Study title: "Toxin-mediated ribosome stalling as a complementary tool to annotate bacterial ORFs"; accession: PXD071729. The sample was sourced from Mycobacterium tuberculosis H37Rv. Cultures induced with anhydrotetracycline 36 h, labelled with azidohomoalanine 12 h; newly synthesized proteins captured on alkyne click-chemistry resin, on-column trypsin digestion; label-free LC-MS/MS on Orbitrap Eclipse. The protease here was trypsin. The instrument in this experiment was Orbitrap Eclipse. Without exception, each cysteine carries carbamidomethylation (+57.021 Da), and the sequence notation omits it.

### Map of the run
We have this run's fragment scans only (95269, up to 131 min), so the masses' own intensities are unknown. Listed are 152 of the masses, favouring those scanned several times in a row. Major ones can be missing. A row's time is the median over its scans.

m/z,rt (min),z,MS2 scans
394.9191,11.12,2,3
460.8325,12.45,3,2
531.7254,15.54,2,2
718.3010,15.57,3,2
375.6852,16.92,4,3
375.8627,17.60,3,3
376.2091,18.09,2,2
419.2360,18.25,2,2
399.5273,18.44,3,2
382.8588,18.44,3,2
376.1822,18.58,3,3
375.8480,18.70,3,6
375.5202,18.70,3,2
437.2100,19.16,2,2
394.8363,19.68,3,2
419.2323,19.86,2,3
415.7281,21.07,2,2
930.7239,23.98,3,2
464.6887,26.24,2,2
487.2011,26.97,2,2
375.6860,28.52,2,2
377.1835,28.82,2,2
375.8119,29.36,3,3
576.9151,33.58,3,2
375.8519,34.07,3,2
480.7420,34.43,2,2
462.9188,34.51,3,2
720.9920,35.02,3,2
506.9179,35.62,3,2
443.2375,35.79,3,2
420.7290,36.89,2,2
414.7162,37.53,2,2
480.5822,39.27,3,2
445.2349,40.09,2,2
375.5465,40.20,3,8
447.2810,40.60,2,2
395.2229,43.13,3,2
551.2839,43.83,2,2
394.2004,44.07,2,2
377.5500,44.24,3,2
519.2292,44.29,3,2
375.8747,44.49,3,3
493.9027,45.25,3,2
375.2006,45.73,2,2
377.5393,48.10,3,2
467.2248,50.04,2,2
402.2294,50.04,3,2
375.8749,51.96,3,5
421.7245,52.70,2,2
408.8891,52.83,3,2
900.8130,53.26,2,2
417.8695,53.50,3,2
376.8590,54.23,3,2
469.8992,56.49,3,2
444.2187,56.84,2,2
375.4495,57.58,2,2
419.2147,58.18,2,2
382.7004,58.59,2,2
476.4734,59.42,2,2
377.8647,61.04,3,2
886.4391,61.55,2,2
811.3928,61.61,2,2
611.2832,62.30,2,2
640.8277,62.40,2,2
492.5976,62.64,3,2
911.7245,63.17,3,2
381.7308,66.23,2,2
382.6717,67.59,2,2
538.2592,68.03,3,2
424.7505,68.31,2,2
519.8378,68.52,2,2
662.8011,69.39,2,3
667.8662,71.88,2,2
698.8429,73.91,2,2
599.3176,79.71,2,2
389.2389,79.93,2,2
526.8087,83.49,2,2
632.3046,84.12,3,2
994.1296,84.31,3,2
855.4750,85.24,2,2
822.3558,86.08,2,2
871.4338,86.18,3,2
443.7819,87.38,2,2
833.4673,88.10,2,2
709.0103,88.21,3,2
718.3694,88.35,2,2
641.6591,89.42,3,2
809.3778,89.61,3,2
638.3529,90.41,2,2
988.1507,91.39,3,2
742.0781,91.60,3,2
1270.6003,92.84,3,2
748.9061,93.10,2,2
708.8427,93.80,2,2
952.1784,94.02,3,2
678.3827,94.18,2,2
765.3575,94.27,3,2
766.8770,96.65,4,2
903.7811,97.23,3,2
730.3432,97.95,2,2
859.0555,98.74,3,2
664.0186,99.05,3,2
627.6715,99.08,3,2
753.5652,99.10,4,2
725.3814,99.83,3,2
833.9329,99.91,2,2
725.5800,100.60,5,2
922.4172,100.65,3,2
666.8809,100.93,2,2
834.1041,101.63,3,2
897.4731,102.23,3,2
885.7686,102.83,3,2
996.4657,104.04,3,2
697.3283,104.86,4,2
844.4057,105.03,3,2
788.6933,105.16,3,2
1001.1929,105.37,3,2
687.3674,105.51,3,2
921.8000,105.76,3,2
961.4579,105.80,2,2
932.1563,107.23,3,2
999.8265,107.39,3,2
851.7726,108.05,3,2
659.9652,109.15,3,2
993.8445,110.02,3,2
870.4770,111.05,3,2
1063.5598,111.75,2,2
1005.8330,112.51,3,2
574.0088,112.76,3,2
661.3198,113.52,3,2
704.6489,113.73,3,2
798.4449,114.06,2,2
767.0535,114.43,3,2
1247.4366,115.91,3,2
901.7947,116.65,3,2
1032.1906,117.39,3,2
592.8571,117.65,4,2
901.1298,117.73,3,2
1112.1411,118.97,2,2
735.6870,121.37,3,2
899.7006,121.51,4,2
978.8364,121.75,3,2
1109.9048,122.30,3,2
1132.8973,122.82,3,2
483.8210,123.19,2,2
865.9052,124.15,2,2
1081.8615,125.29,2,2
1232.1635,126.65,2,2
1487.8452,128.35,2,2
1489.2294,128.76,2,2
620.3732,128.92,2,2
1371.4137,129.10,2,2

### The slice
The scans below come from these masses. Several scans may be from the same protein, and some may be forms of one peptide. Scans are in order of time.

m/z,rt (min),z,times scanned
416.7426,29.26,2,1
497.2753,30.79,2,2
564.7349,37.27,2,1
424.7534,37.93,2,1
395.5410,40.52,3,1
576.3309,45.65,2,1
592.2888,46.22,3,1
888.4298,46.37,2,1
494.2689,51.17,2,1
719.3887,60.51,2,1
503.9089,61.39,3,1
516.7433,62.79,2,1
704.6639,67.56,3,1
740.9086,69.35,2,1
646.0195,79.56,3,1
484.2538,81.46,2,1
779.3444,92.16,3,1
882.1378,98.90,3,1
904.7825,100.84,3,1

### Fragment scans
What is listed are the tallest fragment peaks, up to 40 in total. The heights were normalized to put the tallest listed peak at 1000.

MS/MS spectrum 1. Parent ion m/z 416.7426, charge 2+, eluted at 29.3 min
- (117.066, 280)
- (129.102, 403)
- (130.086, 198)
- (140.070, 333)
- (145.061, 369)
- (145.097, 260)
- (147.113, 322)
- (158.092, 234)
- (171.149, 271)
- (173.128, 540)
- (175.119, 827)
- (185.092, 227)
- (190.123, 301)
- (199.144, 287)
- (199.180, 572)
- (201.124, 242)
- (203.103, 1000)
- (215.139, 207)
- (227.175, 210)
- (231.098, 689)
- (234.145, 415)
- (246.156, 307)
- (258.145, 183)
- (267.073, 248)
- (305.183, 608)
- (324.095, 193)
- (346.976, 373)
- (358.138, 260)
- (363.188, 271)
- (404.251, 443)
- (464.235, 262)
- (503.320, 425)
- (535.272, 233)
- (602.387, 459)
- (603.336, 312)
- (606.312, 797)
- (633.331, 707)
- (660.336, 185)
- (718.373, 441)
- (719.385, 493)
Interpreted peaks:
m/z 129.102: y1-H2O+
m/z 130.086: y1-NH3+
m/z 147.113: y1+
m/z 199.180: a2+
m/z 227.175: b2+
m/z 258.145: y2-H2O+
m/z 363.188: y3+
m/z 464.235: y4+
m/z 535.272: y5+
m/z 606.312: y6+
Best hit: ILAATSEK [98%]
From: Anti-sigma-F factor antagonist RsfB (rsfB, P9WGE1)

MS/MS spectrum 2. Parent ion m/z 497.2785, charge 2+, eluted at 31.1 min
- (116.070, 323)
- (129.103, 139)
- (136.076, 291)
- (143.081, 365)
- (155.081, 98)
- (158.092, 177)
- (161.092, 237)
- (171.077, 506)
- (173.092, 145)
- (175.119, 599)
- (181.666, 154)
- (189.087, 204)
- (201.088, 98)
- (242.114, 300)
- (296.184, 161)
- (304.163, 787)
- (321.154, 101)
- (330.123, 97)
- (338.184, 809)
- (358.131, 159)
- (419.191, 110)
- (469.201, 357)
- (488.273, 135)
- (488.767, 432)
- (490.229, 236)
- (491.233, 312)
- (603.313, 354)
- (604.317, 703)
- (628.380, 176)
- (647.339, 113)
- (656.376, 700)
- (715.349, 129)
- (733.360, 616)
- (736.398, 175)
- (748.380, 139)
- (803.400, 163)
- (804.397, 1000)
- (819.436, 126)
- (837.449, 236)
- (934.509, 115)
Interpreted peaks:
m/z 136.076: immonium Y
m/z 158.092: y1-NH3+
m/z 175.119: y1+
m/z 321.154: y2-NH3+
m/z 338.184: y2+
m/z 488.273: p-H2O++
m/z 488.767: p-NH3++
m/z 628.380: a6+
m/z 656.376: b6+
m/z 736.398: y6+
m/z 819.436: b7+
m/z 837.449: y7+
Best hit: RTAVVEYR [98%]
From: Mycolipanoate synthase (msl3, A0A089QRB9)

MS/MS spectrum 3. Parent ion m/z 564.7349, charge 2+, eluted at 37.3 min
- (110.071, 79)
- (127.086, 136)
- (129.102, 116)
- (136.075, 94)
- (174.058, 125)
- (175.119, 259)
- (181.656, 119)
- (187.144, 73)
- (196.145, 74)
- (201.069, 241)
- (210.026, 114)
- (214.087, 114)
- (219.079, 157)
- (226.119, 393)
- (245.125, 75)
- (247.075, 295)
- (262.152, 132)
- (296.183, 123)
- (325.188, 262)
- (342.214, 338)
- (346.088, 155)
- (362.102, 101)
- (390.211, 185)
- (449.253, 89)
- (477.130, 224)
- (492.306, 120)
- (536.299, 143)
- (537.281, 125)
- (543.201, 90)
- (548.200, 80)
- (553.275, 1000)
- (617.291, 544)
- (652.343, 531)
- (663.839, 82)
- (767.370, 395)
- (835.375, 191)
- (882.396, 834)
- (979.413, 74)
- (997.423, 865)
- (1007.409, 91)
Interpreted peaks:
m/z 136.075: immonium Y
m/z 175.119: y1+
m/z 219.079: a2+
m/z 245.125: y2-NH3+
m/z 247.075: b2+
m/z 262.152: y2+
m/z 346.088: int(DDD)
m/z 362.102: b3+
m/z 390.211: y3+
m/z 477.130: b4+
m/z 553.275: y4+
m/z 652.343: y5+
m/z 767.370: y6+
m/z 882.396: y7+
m/z 979.413: y8-H2O+
m/z 997.423: y8+
Best hit: MDDDVYQSR [99%]
From: Isoleucine--tRNA ligase (ileS, P9WFV3)

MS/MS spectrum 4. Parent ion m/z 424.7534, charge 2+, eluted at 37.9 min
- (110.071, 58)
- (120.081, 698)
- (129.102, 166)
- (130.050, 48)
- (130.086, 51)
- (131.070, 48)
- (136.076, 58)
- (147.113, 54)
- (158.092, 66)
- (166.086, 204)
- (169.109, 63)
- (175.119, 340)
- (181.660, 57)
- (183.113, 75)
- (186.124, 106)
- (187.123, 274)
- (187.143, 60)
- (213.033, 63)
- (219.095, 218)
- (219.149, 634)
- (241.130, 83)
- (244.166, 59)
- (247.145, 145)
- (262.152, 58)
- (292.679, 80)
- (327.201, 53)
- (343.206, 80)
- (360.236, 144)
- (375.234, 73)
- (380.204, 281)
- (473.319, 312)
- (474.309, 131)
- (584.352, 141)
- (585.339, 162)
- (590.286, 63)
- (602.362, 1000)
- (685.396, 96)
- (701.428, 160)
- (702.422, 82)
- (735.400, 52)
Interpreted peaks:
m/z 120.081: immonium F
m/z 158.092: y1-NH3+
m/z 175.119: y1+
m/z 186.124: int(GK)
m/z 219.149: a2+
m/z 247.145: b2+
m/z 292.679: y5-H2O++
m/z 343.206: y3-NH3+
m/z 360.236: y3+
m/z 473.319: y4+
m/z 584.352: y5-H2O+
m/z 585.339: y5-NH3+
m/z 602.362: y5+
m/z 701.428: y6+
Best hit: FVEIGKR [99%]
From: Mycolipanoate synthase (msl3, A0A089QRB9) (or a close relative)

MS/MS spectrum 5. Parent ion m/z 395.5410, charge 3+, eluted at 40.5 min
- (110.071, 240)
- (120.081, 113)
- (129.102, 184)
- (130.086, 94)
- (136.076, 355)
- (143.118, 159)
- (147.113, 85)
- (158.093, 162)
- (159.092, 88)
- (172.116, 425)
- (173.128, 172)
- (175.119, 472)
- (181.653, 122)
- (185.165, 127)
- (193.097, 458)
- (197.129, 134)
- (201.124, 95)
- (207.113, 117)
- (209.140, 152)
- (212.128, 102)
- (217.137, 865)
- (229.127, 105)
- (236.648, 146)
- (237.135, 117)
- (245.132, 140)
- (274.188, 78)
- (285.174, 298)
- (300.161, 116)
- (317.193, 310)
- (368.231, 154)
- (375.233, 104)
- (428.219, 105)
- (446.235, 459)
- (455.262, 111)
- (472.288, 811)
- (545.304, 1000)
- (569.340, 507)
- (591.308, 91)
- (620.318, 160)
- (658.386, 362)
Interpreted peaks: no ion series assigned
Best hit: no reliable match

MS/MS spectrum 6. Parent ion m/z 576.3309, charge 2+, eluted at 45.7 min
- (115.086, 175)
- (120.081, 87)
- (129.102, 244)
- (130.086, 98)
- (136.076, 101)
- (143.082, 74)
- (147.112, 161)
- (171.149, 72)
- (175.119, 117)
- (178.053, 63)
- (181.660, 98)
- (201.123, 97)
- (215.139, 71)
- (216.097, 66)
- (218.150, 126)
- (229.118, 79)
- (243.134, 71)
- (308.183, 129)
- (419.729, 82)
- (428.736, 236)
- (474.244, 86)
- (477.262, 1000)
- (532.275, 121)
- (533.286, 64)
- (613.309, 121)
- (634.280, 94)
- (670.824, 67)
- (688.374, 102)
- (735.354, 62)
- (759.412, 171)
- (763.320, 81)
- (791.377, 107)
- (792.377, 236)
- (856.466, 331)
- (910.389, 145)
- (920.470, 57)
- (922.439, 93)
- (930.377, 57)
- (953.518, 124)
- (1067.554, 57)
Interpreted peaks:
m/z 171.149: a2+
m/z 175.119: y1+
m/z 215.139: int(TI)
m/z 419.729: y8-H2O++
m/z 428.736: y8++
m/z 474.244: y4+
m/z 477.262: y9++
m/z 688.374: y6+
m/z 759.412: y7+
m/z 856.466: y8+
m/z 953.518: y9+
Best hit: VVPPATIANNR [98%]
From: Uncharacterized PPE family protein PPE58 (PPE58, Q50702) (or a close relative)

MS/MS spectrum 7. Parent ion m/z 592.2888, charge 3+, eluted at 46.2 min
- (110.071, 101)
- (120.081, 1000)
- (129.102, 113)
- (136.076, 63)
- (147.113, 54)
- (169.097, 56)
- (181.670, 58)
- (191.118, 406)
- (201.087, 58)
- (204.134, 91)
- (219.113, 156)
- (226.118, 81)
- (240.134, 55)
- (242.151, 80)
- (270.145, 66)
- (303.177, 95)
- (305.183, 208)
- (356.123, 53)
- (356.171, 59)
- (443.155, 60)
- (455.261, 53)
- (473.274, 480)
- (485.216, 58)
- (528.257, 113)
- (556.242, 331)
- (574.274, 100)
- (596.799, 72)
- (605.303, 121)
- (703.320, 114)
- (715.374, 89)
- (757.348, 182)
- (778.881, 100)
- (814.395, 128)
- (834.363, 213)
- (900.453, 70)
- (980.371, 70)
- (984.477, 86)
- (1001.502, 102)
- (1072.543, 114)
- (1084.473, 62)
Interpreted peaks:
m/z 110.071: immonium H
m/z 120.081: immonium F
m/z 129.102: y1-H2O+
m/z 147.113: y1+
m/z 169.097: int(PA)
m/z 191.118: a2+
m/z 201.087: int(AE)
m/z 204.134: y2+
m/z 219.113: b2+
m/z 226.118: int(QP)
m/z 270.145: int(PAT)
m/z 305.183: y3+
m/z 356.171: int(AFH)
m/z 455.261: y5-H2O+
m/z 473.274: y5+
m/z 485.216: int(EAFH)
m/z 528.257: y11-NH3++
m/z 605.303: y12++
m/z 703.320: b6+
m/z 715.374: y7+
m/z 778.881: y15++
m/z 814.395: y16++
m/z 900.453: y9+
m/z 984.477: y10-NH3+
m/z 1001.502: y10+
m/z 1072.543: y11+
Best hit: FAEAFHATGQNQPATGK [99%]
From: Mycolipanoate synthase (msl3, A0A089QRB9)

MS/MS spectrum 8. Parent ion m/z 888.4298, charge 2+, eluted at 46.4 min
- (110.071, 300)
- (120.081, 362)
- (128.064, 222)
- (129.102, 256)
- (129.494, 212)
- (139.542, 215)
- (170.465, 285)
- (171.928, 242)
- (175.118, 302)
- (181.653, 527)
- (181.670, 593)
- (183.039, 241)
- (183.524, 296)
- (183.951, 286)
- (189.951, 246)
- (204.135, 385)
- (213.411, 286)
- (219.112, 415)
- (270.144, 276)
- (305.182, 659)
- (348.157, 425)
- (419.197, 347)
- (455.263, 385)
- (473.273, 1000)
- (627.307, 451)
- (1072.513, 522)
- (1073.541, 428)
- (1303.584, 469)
Interpreted peaks:
m/z 110.071: immonium H
m/z 120.081: immonium F
m/z 129.102: y1-H2O+
m/z 204.135: y2+
m/z 219.112: b2+
m/z 270.144: int(PAT)
m/z 305.182: y3+
m/z 348.157: b3+
m/z 419.197: b4+
m/z 455.263: y5-H2O+
m/z 473.273: y5+
Best hit: FAEAFHATGQNQPATGK as its M+1 isotope [65%]; FAEAFHATGQNQ[Deamidated]PATGK [10%]; FAEAFHATGQN[Deamidated]QPATGK [5%]
The extra dalton could be deamidation or an isotope peak.
From: Mycolipanoate synthase (msl3, A0A089QRB9)

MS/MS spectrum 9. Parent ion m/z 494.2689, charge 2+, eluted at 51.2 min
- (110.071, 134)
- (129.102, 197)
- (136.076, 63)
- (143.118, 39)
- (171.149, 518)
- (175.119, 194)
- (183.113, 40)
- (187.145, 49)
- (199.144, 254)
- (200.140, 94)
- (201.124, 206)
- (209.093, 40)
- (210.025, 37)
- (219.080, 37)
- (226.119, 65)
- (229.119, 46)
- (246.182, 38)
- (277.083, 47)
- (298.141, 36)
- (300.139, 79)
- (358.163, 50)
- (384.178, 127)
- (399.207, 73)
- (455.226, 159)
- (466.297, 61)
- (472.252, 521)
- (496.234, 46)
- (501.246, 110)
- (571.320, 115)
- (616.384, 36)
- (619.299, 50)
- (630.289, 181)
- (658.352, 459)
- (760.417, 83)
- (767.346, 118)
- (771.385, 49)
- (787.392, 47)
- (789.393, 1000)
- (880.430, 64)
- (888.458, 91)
Interpreted peaks:
m/z 171.149: a2+
m/z 175.119: y1+
m/z 199.144: b2+
m/z 219.080: int(MS)
m/z 298.141: int(PAE)
m/z 399.207: b4-H2O+
m/z 455.226: y4-NH3+
m/z 472.252: y4+
m/z 571.320: y5+
m/z 658.352: y6+
m/z 771.385: y7-H2O+
m/z 789.393: y7+
m/z 888.458: y8+
Best hit: VVMSVPAER [99%]
From: Isoleucine--tRNA ligase (ileS, P9WFV3)

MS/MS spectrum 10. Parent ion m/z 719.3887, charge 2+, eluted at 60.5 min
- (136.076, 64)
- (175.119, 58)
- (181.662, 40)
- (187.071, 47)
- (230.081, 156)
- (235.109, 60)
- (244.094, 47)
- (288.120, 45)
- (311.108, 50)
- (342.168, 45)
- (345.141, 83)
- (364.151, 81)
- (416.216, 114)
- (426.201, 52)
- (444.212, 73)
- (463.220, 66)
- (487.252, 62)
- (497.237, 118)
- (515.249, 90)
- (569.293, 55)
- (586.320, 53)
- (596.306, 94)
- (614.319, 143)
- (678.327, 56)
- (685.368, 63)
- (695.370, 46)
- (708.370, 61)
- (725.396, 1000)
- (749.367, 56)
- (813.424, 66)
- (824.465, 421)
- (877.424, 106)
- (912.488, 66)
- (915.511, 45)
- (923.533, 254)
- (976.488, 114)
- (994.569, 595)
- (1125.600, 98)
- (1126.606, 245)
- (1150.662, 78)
Interpreted peaks:
m/z 175.119: y1+
m/z 187.071: int(GE)
m/z 244.094: int(GEG)
m/z 288.120: b3+
m/z 345.141: b4+
m/z 416.216: a5+
m/z 426.201: b5-H2O+
m/z 444.212: b5+
m/z 487.252: a6+
m/z 497.237: b6-H2O+
m/z 515.249: b6+
m/z 586.320: a7+
m/z 596.306: b7-H2O+
m/z 614.319: b7+
m/z 695.370: b8-H2O+
m/z 708.370: y6-NH3+
m/z 725.396: y6+
m/z 824.465: y7+
m/z 923.533: y8+
m/z 994.569: y9+
m/z 1150.662: y11+
Best hit: TGEGVAVVPPEQVR [99%]
From: Mycolipanoate synthase (msl3, A0A089QRB9)
Likely co-fragmented peptide: YAEVVQAGLGEM[Oxidation]R, charge 2, m/z 719.85; its peaks: b2+ 235.109, b3+ 364.151, b4+ 463.220, y6+ 678.327, y7+ 749.367, y8+ 877.424, y9+ 976.488

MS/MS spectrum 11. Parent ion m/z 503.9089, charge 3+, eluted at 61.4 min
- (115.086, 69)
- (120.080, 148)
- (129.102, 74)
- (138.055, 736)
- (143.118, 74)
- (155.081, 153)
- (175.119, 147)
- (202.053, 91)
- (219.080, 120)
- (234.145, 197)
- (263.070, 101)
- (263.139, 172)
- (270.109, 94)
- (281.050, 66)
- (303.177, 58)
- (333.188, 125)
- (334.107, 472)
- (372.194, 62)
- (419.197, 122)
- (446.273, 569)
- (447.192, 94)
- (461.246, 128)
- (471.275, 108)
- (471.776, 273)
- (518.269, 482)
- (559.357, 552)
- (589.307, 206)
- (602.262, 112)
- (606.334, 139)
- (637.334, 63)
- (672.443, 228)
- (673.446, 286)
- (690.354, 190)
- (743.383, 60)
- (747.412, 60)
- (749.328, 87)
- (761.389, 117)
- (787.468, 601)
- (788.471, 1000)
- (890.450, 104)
Interpreted peaks:
m/z 115.086: a2+
m/z 120.080: immonium F
m/z 175.119: y1+
m/z 303.177: y2+
m/z 372.194: y8-H2O++
m/z 461.246: y4+
m/z 518.269: y5+
m/z 589.307: y6+
m/z 602.262: b6+
m/z 690.354: y7+
m/z 743.383: y8-H2O+
m/z 749.328: b7+
m/z 761.389: y8+
m/z 890.450: y9-H2O+
Best hit: AAGCEIFATAGSAQR [99%]
From: Mycolipanoate synthase (msl3, A0A089QRB9)
Likely co-fragmented peptide: AM[Oxidation]DLILTGR, charge 2, m/z 503.27; its peaks: b2+ 219.080, y3+ 333.188, b3+ 334.107, y4+ 446.273, b4+ 447.192, y5+ 559.357, y6+ 672.443, y7+ 787.468

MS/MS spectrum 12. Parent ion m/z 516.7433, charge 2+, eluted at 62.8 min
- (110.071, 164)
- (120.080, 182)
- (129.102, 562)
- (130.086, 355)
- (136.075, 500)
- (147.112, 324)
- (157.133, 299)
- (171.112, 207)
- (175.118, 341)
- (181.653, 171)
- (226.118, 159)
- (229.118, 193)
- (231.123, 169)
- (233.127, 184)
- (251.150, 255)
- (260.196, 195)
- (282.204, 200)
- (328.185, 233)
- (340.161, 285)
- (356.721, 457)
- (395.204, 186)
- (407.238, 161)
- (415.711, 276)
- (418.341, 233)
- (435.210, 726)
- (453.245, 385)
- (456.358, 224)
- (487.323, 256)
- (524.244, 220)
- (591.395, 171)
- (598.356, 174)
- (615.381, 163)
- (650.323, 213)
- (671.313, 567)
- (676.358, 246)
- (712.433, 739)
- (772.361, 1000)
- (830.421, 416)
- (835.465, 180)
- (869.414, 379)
Interpreted peaks:
m/z 120.080: immonium F
m/z 136.075: immonium Y
m/z 175.118: y1+
m/z 233.127: a2+
m/z 395.204: y3+
m/z 435.210: y7++
m/z 524.244: y4+
m/z 671.313: y5+
m/z 772.361: y6+
m/z 869.414: y7+
Best hit: YPTFEGYR [99%]
From: Mycolipanoate synthase (msl3, A0A089QRB9)
Likely co-fragmented peptide: LKHLVDEPQNLIK, charge 3, m/z 516.30; its peaks: y1+ 147.112, y2+ 260.196, y4+ 487.323, b5+ 591.395, y5+ 615.381, y6+ 712.433, b7+ 835.465

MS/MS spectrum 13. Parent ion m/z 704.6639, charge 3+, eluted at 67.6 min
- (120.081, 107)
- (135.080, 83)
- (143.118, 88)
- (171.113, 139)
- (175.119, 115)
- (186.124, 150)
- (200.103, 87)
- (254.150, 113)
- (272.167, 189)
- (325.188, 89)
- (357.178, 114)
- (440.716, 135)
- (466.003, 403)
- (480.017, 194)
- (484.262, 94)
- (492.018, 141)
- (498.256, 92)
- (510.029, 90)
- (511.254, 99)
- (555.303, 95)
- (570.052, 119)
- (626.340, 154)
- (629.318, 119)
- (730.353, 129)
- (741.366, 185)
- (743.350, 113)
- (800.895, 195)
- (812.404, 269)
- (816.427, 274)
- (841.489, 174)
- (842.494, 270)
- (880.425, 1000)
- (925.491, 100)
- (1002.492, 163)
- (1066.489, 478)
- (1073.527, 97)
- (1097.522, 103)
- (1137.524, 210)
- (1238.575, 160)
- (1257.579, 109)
Interpreted peaks:
m/z 175.119: y1+
m/z 200.103: b3+
m/z 357.178: int(DIQ)
m/z 484.262: y4+
m/z 555.303: y5+
m/z 626.340: y6+
m/z 741.366: y7+
m/z 743.350: y14++
m/z 812.404: y8+
m/z 925.491: y9+
m/z 1097.522: y11+
m/z 1257.579: y12+
Best hit: AAGADIQVECGDIADAATAHR [99%]
From: Mycolipanoate synthase (msl3, A0A089QRB9)
Likely co-fragmented peptide: VATAGEPNFM[Oxidation]DLK, charge 2, m/z 704.84; its peaks: b2+ 171.113, y7+ 880.425, y9+ 1066.489, y10+ 1137.524, y11+ 1238.575

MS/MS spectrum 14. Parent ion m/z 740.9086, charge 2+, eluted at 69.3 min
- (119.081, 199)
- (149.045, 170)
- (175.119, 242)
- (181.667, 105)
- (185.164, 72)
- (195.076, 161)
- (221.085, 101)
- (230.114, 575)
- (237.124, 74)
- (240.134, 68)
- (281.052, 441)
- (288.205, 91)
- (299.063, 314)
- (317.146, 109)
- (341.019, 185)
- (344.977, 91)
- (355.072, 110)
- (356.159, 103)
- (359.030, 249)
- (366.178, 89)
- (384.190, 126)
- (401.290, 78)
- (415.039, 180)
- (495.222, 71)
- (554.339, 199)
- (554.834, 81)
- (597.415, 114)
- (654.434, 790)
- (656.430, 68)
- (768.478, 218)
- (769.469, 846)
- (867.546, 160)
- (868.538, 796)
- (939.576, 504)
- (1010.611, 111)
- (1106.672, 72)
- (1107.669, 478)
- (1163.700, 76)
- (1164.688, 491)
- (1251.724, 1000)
Interpreted peaks:
m/z 175.119: y1+
m/z 230.114: b2+
m/z 288.205: y2+
m/z 317.146: b3+
m/z 356.159: b4-H2O+
m/z 401.290: y3+
m/z 554.339: y11++
m/z 597.415: y5+
m/z 654.434: y6+
m/z 769.469: y7+
m/z 868.538: y8+
m/z 939.576: y9+
m/z 1010.611: y10+
m/z 1107.669: y11+
m/z 1164.688: y12+
m/z 1251.724: y13+
Best hit: TQSGPAAVN[Deamidated]GPVLIR [99%]
From: Isoleucine--tRNA ligase (ileS, P9WFV3)

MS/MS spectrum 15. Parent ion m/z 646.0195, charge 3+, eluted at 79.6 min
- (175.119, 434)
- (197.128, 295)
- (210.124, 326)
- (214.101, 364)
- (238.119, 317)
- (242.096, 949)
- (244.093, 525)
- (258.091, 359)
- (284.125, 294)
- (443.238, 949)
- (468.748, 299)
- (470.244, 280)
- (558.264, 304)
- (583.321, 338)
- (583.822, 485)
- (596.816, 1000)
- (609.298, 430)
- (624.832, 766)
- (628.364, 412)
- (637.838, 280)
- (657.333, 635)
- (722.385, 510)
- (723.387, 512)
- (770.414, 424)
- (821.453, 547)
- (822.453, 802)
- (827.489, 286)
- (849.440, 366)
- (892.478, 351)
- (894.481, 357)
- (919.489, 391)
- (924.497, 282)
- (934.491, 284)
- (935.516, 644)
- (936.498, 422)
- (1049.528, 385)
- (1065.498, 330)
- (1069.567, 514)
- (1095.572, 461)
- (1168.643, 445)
Interpreted peaks: no ion series assigned
Best hit: no confident match

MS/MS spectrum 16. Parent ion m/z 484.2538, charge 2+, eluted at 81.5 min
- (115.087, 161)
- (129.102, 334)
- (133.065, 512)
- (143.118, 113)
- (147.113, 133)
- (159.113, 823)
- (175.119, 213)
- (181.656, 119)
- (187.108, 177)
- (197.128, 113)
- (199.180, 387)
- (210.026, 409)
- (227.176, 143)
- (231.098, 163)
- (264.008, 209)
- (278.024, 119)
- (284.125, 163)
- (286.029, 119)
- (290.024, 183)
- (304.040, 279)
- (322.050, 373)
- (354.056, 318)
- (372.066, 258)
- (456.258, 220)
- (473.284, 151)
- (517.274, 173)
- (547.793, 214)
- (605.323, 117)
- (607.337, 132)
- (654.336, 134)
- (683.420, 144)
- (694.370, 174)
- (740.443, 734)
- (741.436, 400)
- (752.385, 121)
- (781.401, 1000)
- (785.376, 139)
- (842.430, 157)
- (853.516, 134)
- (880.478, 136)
Interpreted peaks:
m/z 159.113: a2+
m/z 175.119: y1+
m/z 187.108: b2+
m/z 607.337: y4+
m/z 694.370: y5+
m/z 781.401: y6+
m/z 880.478: y7+
Best hit: SVSSWFVR [99%]
From: Isoleucine--tRNA ligase (ileS, P9WFV3)

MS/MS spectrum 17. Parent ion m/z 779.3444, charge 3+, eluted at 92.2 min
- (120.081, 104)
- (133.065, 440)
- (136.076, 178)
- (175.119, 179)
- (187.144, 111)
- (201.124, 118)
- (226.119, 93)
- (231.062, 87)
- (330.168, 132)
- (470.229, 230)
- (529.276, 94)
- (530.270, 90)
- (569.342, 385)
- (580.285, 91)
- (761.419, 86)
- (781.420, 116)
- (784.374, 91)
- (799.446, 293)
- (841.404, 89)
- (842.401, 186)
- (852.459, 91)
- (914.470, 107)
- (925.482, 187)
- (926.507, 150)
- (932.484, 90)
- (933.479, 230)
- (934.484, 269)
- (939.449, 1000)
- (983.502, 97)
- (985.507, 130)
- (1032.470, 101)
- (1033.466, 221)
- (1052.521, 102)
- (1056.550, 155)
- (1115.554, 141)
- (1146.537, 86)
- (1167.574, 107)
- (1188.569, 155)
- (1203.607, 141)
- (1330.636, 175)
Interpreted peaks:
m/z 136.076: immonium Y
m/z 175.119: y1+
m/z 226.119: int(PGA)
m/z 231.062: b2+
m/z 330.168: int(LSE)
m/z 470.229: y8++
m/z 842.401: y7+
m/z 939.449: y8+
m/z 1052.521: y9+
m/z 1167.574: y10+
m/z 1330.636: y11+
Best hit: DDLSESMEVYDIPGACEHLR [90%]
From: Isoleucine--tRNA ligase (ileS, P9WFV3)

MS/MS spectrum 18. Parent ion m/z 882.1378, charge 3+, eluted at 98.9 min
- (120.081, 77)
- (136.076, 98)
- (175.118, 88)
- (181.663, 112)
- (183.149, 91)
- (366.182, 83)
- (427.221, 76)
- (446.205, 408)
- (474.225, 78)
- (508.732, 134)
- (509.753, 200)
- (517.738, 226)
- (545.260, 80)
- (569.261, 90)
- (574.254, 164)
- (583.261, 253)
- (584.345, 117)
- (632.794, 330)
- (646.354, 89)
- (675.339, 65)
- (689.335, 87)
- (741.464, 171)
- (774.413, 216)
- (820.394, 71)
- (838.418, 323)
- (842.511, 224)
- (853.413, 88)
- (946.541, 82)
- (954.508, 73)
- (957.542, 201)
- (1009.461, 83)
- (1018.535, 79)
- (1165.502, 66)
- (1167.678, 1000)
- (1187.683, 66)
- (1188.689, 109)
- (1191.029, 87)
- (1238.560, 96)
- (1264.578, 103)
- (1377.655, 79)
Interpreted peaks: no ion series assigned
Best hit: unassigned

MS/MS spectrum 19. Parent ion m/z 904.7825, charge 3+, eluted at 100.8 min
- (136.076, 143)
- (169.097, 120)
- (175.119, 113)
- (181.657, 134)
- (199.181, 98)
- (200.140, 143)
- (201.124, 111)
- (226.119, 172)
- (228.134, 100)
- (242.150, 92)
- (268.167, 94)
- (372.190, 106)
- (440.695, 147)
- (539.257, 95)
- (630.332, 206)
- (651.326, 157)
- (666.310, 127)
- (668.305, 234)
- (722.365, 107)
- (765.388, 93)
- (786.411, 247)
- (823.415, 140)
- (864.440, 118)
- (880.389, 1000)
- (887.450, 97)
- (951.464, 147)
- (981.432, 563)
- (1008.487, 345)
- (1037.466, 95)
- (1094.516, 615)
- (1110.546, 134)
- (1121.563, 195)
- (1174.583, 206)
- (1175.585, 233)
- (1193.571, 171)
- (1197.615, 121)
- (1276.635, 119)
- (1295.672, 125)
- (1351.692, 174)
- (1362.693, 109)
Interpreted peaks:
m/z 136.076: immonium Y
m/z 169.097: int(PA)
m/z 175.119: y1+
m/z 200.140: int(IN-CO)
m/z 226.119: int(AGP)
m/z 228.134: int(IN)
m/z 242.150: int(LAG)
m/z 268.167: int(PAV)
m/z 440.695: y7++
m/z 539.257: y4+
m/z 668.305: y5+
m/z 880.389: y7+
m/z 981.432: y8+
m/z 1094.516: y9+
m/z 1110.546: b12+
m/z 1175.585: y10-H2O+
m/z 1193.571: y10+
m/z 1197.615: y23-H2O++
m/z 1351.692: b15+
Best hit: AGDGVINPDGTLLAGPAVLTPDEYNSR [90%]
From: Isoleucine--tRNA ligase (ileS, P9WFV3)

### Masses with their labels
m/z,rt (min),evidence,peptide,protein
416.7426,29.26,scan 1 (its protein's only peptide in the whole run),ILAATSEK,rsfB (rests on one peptide)
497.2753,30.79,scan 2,RTAVVEYR,msl3
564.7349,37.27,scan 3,MDDDVYQSR,ileS
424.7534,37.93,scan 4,FVEIGKR,msl3 (or a close relative)
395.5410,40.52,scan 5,unassigned,-
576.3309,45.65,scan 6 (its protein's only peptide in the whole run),VVPPATIANNR,PPE58 (or a close relative) (rests on one peptide)
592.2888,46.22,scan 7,FAEAFHATGQNQPATGK,msl3
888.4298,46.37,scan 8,FAEAFHATGQNQPATGK as its M+1 isotope (uncertain),msl3
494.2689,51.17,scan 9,VVMSVPAER,ileS
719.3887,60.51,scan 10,TGEGVAVVPPEQVR,msl3
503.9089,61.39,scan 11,AAGCEIFATAGSAQR,msl3
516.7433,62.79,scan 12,YPTFEGYR,msl3
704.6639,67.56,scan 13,AAGADIQVECGDIADAATAHR,msl3
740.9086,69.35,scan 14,TQSGPAAVN[Deamidated]GPVLIR,ileS
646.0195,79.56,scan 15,unassigned,-
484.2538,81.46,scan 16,SVSSWFVR,ileS
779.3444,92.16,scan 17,DDLSESMEVYDIPGACEHLR,ileS
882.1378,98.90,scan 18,unassigned,-
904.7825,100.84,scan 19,AGDGVINPDGTLLAGPAVLTPDEYNSR,ileS

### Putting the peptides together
- Scans 2, 4, 7, 8, 10, 11, 12 and 13: 7 peptides of Mycolipanoate synthase (msl3, A0A089QRB9). These scans cover residues 1390-1397, 1450-1457, 1561-1575, 1633-1639, 1726-1739, 1793-1813 and 1978-1994 of its 2085 residues. 1 of the peptides could also come from a close relative.
- Scans 3, 9, 14, 16, 17 and 19: 6 peptides of Isoleucine--tRNA ligase (ileS, P9WFV3). These scans cover residues 201-209, 389-403, 425-432, 713-732, 906-932 and 991-999 of its 1041 residues.